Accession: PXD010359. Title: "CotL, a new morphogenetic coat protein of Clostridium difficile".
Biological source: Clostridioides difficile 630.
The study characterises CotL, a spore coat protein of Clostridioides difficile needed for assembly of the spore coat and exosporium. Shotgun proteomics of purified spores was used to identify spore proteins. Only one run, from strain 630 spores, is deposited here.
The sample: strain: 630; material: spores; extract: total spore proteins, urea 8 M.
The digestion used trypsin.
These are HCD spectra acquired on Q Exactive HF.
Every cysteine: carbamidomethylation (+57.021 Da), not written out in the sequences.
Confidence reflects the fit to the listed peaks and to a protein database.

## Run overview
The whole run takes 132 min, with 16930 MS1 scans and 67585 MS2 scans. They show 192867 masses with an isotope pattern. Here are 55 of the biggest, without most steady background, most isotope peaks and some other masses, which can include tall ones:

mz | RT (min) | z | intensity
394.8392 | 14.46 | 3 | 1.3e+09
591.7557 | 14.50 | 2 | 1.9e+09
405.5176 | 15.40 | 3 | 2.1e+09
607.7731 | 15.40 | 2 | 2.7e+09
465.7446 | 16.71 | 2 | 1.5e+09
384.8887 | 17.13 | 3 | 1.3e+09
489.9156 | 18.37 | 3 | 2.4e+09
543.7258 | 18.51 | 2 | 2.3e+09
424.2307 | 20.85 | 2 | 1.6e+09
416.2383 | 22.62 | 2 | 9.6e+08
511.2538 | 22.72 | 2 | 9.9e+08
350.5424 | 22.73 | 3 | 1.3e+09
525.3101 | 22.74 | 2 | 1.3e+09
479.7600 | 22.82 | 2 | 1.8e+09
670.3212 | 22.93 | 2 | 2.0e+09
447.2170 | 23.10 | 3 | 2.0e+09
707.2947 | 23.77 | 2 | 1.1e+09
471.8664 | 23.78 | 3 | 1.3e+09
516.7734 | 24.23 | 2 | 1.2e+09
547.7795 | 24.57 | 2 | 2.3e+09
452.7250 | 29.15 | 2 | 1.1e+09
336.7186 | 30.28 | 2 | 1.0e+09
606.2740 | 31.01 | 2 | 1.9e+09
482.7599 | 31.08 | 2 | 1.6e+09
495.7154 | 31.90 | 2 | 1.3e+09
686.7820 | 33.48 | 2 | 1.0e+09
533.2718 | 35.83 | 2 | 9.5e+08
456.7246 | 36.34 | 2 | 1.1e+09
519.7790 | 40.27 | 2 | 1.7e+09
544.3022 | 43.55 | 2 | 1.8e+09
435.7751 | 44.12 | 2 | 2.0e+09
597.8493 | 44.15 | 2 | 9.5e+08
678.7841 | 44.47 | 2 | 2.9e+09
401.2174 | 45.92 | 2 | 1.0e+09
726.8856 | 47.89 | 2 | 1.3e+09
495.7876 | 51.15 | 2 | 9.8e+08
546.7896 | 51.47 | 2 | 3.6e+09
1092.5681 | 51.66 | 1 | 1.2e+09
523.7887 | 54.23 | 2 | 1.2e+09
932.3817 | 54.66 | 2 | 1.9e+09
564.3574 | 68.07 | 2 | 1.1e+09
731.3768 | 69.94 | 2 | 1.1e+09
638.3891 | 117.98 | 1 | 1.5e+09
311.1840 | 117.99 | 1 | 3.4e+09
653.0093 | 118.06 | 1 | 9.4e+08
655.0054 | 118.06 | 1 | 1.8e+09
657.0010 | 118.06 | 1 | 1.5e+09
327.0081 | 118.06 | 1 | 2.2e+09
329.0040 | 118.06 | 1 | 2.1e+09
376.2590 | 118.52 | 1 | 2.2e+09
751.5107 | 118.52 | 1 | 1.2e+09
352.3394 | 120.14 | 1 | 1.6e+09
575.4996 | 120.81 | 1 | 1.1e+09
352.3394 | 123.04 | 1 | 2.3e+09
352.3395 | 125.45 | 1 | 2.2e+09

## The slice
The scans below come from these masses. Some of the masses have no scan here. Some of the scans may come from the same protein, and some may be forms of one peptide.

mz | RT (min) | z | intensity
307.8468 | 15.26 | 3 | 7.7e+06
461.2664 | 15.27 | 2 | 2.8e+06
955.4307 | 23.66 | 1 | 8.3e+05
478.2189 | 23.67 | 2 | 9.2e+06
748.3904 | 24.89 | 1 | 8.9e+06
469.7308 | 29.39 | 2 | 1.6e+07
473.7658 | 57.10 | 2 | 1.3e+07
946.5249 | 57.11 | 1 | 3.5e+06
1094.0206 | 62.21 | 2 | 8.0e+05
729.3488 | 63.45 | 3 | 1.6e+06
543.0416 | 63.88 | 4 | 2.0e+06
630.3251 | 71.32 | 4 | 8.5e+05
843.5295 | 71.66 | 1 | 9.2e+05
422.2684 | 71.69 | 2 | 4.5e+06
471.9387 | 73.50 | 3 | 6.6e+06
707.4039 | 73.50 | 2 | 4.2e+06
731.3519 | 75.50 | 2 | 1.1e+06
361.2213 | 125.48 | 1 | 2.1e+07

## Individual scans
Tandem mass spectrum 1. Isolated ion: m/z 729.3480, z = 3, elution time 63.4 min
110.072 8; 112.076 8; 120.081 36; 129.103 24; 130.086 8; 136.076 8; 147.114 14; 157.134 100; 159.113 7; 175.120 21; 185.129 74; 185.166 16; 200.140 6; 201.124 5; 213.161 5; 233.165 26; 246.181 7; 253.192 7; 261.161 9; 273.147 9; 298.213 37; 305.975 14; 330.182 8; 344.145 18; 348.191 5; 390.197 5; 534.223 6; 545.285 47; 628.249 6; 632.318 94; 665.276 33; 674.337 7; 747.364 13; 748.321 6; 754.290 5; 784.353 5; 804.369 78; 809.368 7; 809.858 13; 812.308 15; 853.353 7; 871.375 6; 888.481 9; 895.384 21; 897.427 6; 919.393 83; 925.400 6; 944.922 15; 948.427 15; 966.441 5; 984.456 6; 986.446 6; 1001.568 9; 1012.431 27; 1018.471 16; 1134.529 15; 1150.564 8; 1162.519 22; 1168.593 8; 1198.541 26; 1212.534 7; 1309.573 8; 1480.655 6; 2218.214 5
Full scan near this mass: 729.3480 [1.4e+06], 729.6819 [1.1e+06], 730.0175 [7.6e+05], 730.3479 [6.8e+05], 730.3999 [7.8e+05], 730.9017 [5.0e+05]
Peptide candidates: {"ALLVDGHGNFGSVDGDSPAAMR": 0.99}
Protein: DNA gyrase subunit A (gyrA, Q18C90)
Ion assignments:
110.072 immonium H
120.081 immonium F
157.134 a2
175.120 y1
185.129 b2
185.166 internal LV-CO
213.161 internal LV
273.147 y5^2
298.213 b3
545.285 y5
632.318 y6
804.369 y8
809.368 y16^2
895.384 y18^2
919.393 y9
944.922 y19^2
1018.471 y10
1150.564 b12-H2O
1162.519 y12
1168.593 b12
1309.573 y13
1480.655 y15
Probably mixed in: LDDILEQLKGGEK (2+), giving y1 147.114, b3 344.145, y4 390.197, y8 888.481, y9 1001.568

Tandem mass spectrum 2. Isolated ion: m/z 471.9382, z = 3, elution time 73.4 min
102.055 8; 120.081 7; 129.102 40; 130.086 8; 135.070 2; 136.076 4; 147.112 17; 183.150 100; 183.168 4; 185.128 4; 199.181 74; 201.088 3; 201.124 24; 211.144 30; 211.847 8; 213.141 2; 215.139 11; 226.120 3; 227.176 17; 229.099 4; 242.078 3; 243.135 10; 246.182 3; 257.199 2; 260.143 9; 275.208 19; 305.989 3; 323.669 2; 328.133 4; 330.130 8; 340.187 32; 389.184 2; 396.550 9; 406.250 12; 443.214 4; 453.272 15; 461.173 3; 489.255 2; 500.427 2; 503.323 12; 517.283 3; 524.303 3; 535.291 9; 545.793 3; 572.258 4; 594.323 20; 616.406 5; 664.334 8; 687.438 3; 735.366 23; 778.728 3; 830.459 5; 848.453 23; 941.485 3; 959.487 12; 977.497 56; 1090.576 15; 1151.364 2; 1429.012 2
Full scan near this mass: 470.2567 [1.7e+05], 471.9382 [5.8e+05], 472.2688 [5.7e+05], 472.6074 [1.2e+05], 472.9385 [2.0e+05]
Peptide candidates: {"ILPIEIAEEMKK": 0.99}
Protein: DNA gyrase subunit A (gyrA, Q18C90)
Ion assignments:
102.055 immonium E
129.102 y1-H2O
130.086 y1-NH3
147.112 y1
183.150 internal LP-CO
185.128 internal IA
199.181 a2
201.088 internal AE
211.144 internal LP
215.139 internal IE-CO
227.176 b2
243.135 internal IE
257.199 y2-H2O
260.143 internal MK
275.208 y2
323.669 y5-H2O^2
330.130 internal AEE
340.187 internal PIE
389.184 internal EMK
396.550 y10^3
406.250 y3
443.214 internal EIAE
453.272 internal LPIE
461.173 internal AEEM
489.255 y8^2
517.283 y4-H2O
535.291 y4
545.793 y9^2
594.323 y10^2
664.334 y5
735.366 y6
848.453 y7
959.487 y8-H2O
977.497 y8
1090.576 y9

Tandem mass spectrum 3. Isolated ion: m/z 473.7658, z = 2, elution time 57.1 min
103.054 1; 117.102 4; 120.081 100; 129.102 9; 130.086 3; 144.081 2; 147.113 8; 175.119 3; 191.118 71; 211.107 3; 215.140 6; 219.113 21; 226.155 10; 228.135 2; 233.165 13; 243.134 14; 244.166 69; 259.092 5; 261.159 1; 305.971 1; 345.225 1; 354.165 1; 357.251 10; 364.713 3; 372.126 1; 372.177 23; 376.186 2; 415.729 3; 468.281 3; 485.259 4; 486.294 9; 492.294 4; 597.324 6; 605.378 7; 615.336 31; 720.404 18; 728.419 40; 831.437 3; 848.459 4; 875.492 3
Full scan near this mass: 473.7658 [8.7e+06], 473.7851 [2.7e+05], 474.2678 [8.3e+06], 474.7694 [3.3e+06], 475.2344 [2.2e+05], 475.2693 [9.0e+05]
Peptide candidates: {"AFIEELPK": 0.99}
Protein: DNA gyrase subunit A (gyrA, Q18C90)
Ion assignments:
120.081 immonium F
129.102 y1-H2O
130.086 y1-NH3
147.113 y1
191.118 a2
215.140 internal IE-CO
219.113 b2
226.155 y2-H2O
233.165 internal FI-CO
243.134 internal IE
244.166 y2
259.092 internal EE
261.159 internal FI
354.165 internal IEE-H2O
357.251 y3
364.713 y6^2
372.177 internal IEE
468.281 y4-H2O
485.259 internal IEEL
486.294 y4
597.324 y5-H2O
615.336 y5
728.419 y6
875.492 y7

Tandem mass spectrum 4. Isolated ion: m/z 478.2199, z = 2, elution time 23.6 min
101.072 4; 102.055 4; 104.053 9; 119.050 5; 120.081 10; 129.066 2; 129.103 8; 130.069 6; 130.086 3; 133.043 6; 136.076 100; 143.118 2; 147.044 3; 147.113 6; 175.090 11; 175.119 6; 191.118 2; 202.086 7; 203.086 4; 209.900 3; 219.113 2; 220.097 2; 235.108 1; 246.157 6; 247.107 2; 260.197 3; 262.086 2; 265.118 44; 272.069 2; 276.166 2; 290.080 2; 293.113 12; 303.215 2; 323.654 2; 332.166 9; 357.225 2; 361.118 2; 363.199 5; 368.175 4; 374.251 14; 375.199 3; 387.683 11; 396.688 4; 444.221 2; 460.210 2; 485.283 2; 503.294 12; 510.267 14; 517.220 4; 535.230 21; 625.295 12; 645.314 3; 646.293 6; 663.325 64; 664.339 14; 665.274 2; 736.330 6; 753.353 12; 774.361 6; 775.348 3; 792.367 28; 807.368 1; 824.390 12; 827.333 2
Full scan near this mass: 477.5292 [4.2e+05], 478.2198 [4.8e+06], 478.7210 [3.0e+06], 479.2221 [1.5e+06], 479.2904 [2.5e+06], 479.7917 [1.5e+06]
Peptide candidates: {"MAQDFSTR": 0.99}
Protein: DNA gyrase subunit A (gyrA, Q18C90)
Ion assignments:
101.072 immonium Q
104.053 immonium M
120.081 immonium F
175.090 a2
175.119 y1
203.086 b2
276.166 y2
363.199 y3
368.175 y6-H2O^2
510.267 y4
625.295 y5
736.330 y6-NH3
753.353 y6
807.368 y7-NH3
824.390 y7

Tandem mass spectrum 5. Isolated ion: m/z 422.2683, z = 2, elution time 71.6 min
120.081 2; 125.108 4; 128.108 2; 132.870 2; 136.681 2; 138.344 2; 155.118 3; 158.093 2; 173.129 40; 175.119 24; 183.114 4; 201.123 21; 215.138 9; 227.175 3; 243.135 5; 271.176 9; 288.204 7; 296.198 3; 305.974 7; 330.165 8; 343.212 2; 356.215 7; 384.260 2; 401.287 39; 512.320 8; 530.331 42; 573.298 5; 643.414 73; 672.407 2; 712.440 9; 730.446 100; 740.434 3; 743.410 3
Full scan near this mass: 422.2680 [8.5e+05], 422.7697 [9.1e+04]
Peptide candidates: {"LSLELLR": 0.98}
Protein: DNA gyrase subunit A (gyrA, Q18C90)
Ion assignments:
158.093 y1-NH3
173.129 a2
175.119 y1
183.114 b2-H2O
201.123 b2
215.138 internal LE-CO
227.175 internal LL
243.135 internal LE
271.176 y2-NH3
288.204 y2
296.198 b3-H2O
330.165 internal SLE
356.215 internal LEL
384.260 y3-NH3
401.287 y3
512.320 y4-H2O
530.331 y4
643.414 y5
712.440 y6-H2O
730.446 y6

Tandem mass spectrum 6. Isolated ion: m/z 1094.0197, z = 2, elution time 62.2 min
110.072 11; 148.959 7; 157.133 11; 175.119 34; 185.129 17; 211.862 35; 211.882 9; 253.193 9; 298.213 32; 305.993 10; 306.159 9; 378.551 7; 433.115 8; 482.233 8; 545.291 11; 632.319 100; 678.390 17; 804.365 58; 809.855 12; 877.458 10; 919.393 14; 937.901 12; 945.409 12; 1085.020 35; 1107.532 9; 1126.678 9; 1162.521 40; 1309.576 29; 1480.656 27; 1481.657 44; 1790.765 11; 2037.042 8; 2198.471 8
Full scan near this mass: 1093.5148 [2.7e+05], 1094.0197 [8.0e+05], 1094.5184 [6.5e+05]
Peptide candidates: {"ALLVDGHGNFGSVDGDSPAAMR at M+1": 0.90, "ALLVDGHGN[Deamidated]FGSVDGDSPAAMR": 0.05}
Deamidation and a 13C precursor both add about 1 Da.
Protein: DNA gyrase subunit A (gyrA, Q18C90)
Ion assignments, assuming the first:
110.072 immonium H
157.133 a2
175.119 y1
185.129 b2
298.213 b3
306.159 y2
545.291 y5
632.319 y6
804.365 y8
877.458 b9
919.393 y9
1085.020 prec-NH3^2
1162.521 y12
1309.576 y13
1480.656 y15
1481.657 y15+i

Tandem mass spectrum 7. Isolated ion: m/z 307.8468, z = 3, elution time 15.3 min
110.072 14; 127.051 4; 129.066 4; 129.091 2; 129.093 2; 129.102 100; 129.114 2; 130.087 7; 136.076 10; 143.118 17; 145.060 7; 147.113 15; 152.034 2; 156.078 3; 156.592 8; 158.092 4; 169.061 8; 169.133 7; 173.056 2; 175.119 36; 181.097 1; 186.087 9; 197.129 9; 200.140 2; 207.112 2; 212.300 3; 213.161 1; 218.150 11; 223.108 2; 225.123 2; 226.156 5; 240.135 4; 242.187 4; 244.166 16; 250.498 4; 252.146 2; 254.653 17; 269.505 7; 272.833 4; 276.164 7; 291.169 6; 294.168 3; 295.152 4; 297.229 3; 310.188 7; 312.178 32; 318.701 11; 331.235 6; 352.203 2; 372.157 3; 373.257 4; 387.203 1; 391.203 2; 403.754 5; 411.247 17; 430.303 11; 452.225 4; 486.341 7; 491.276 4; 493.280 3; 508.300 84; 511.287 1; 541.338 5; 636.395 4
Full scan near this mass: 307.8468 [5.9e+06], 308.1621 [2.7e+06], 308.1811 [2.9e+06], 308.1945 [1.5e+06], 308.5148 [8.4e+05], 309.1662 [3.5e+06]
Peptide candidates: {"DGLKPVHR": 0.99}
Protein: DNA gyrase subunit A (gyrA, Q18C90)
Ion assignments:
110.072 immonium H
129.114 immonium R
145.060 a2
156.592 y2^2
158.092 y1-NH3
169.133 internal PV-CO
173.056 b2
175.119 y1
197.129 internal PV
226.156 internal KP
242.187 internal LK
250.498 y6^3
254.653 y4^2
269.505 y7^3
294.168 y2-H2O
295.152 y2-NH3
310.188 y5-NH3^2
312.178 y2
318.701 y5^2
403.754 y7^2
411.247 y3
491.276 y4-NH3
493.280 b5-H2O
508.300 y4
511.287 b5
636.395 y5

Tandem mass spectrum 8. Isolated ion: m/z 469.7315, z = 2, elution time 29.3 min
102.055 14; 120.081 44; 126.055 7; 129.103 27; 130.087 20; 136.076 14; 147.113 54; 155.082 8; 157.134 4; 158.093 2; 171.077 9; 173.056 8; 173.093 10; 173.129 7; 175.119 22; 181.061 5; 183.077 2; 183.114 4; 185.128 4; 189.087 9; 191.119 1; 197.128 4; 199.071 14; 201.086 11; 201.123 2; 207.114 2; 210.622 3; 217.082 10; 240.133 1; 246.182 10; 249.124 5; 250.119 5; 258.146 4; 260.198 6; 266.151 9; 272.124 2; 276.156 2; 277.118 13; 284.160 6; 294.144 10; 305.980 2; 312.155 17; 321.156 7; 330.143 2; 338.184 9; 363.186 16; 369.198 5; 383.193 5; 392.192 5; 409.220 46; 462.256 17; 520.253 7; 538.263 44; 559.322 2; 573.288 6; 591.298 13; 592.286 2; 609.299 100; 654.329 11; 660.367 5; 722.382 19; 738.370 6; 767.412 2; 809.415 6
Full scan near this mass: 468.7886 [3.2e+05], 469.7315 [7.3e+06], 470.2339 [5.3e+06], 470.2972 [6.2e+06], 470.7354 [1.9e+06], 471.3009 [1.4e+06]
Peptide candidates: {"ESIAEAYR": 0.99}
Protein: DNA gyrase subunit A (gyrA, Q18C90)
Ion assignments:
102.055 a1
136.076 immonium Y
157.134 internal IA-CO
158.093 y1-NH3
173.093 internal AE-CO
173.129 internal SI-CO
175.119 y1
183.077 internal AE-H2O
183.114 internal SI-H2O
185.128 internal IA
189.087 a2
199.071 b2-H2O
201.086 internal AE
201.123 internal SI
217.082 b2
272.124 internal AEA
312.155 b3-H2O
321.156 y2-NH3
338.184 y2
383.193 b4-H2O
392.192 y3-NH3
409.220 y3
520.253 y4-H2O
538.263 y4
609.299 y5
722.382 y6
809.415 y7

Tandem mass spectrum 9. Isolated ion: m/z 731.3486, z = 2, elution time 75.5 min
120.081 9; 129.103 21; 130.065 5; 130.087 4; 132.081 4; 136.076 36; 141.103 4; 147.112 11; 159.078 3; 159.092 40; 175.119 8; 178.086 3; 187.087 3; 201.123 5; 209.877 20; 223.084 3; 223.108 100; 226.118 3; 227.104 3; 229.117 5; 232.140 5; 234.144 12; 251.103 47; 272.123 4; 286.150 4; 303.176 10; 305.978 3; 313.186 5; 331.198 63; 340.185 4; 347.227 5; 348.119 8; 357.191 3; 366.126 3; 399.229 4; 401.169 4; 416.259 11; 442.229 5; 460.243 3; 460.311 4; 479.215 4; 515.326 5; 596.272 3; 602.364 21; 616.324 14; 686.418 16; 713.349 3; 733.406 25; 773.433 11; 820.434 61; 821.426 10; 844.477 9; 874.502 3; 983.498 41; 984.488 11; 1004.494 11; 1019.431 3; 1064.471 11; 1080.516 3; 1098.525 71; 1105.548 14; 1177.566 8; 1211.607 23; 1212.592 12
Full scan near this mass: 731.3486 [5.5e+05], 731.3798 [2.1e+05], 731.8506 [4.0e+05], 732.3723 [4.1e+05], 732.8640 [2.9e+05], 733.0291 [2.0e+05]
Peptide candidates: {"SYIDYSMSVIAGR": 0.90}
Protein: DNA gyrase subunit A (gyrA, Q18C90)
Ion assignments:
136.076 immonium Y
175.119 y1
201.123 internal ID-CO
223.108 a2
229.117 internal ID
232.140 y2
251.103 b2
286.150 y3-NH3
303.176 y3
416.259 y4
479.215 b4
515.326 y5
602.364 y6
733.406 y7
820.434 y8
983.498 y9
1080.516 y10-H2O
1098.525 y10
1211.607 y11

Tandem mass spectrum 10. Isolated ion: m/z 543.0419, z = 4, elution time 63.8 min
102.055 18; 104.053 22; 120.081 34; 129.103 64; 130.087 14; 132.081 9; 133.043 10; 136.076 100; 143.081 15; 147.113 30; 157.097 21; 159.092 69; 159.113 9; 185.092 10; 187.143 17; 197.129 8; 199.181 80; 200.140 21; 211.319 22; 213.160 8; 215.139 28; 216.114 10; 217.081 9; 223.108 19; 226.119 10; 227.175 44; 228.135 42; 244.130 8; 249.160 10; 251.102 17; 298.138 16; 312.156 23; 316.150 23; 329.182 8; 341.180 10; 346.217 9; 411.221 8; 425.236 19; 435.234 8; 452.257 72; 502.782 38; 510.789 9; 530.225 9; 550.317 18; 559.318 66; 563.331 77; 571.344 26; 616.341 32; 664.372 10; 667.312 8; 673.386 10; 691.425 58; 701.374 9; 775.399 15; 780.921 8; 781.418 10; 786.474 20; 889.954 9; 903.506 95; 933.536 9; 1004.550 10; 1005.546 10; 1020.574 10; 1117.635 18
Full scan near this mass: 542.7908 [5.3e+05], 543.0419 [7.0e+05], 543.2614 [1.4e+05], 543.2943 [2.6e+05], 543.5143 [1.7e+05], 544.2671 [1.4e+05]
Peptide candidates: {"ILYSMSELNLTPDKPYRK at M+1": 0.99}
Protein: DNA gyrase subunit A (gyrA, Q18C90)
Ion assignments:
102.055 immonium E
104.053 immonium M
129.103 y1-H2O
130.087 y1-NH3
136.076 immonium Y
147.113 y1
187.143 internal LT-CO
197.129 internal LT-H2O
199.181 a2
200.140 internal LN-CO
215.139 internal LT
217.081 internal SE
223.108 internal YS-CO
227.175 b2
228.135 internal LN
244.130 internal DK
251.102 internal YS
329.182 internal NLT
341.180 internal PDK
346.217 y5^2
452.257 y7^2
502.782 y8^2
550.317 y9-H2O^2
559.318 y9^2
563.331 y4
616.341 y10^2
664.372 y11-NH3^2
691.425 y5
780.921 y13^2
781.418 y13^2+i
889.954 y15^2
903.506 y7
1004.550 y8
1005.546 y8+i
1117.635 y9

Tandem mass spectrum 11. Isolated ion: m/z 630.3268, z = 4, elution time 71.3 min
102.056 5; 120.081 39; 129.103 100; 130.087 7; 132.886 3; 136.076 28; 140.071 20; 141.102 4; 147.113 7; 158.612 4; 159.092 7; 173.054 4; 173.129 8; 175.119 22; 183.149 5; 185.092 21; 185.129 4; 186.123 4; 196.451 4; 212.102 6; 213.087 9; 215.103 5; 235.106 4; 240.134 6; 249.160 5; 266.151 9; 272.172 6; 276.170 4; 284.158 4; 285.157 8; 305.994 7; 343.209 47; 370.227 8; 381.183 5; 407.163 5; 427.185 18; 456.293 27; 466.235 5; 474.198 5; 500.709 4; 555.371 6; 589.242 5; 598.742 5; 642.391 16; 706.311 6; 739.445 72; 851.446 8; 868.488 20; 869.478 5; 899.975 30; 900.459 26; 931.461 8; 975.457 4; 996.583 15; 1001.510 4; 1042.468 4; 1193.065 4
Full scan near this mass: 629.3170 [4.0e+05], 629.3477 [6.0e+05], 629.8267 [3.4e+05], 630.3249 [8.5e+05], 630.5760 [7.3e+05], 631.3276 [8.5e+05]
Peptide candidates: {"ETVDFKPNFDESLKEPSVLPAR": 0.99}
Protein: DNA gyrase subunit A (gyrA, Q18C90)
Ion assignments:
102.056 a1
120.081 immonium F
175.119 y1
185.092 internal PS
212.102 internal PN
213.087 b2-H2O
215.103 internal VD
276.170 internal FK
343.209 y3
370.227 y7^2
427.185 b4-H2O
456.293 y4
466.235 b8^2
474.198 internal PNFD
642.391 y6
739.445 y7
851.446 y15^2
868.488 y8
899.975 y16^2
931.461 b8
996.583 y9

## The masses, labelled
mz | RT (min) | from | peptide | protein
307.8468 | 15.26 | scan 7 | DGLKPVHR | gyrA
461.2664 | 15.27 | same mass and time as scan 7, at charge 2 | DGLKPVHR | gyrA
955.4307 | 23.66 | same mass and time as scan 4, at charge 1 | MAQDFSTR | gyrA
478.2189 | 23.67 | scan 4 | MAQDFSTR | gyrA
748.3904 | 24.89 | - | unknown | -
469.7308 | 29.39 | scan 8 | ESIAEAYR | gyrA
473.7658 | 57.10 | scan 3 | AFIEELPK | gyrA
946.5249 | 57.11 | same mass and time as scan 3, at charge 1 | AFIEELPK | gyrA
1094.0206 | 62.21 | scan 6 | ALLVDGHGNFGSVDGDSPAAMR at M+1 | gyrA
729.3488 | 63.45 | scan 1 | ALLVDGHGNFGSVDGDSPAAMR | gyrA
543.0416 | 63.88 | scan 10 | ILYSMSELNLTPDKPYRK at M+1 | gyrA
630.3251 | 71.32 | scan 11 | ETVDFKPNFDESLKEPSVLPAR | gyrA
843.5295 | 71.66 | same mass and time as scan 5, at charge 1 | LSLELLR | gyrA
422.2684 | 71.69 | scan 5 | LSLELLR | gyrA
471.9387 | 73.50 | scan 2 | ILPIEIAEEMKK | gyrA
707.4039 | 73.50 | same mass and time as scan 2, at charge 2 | ILPIEIAEEMKK | gyrA
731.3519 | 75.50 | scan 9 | SYIDYSMSVIAGR | gyrA
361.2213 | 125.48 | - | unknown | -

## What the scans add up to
- Scans 1, 2, 3, 4, 5, 6, 7, 8, 9, 10 and 11: 10 peptides of DNA gyrase subunit A (gyrA, Q18C90). These scans cover residues 7-31, 38-45, 47-64, 91-120, 129-135, 140-161, 226-233 and 245-252 of its 808 residues.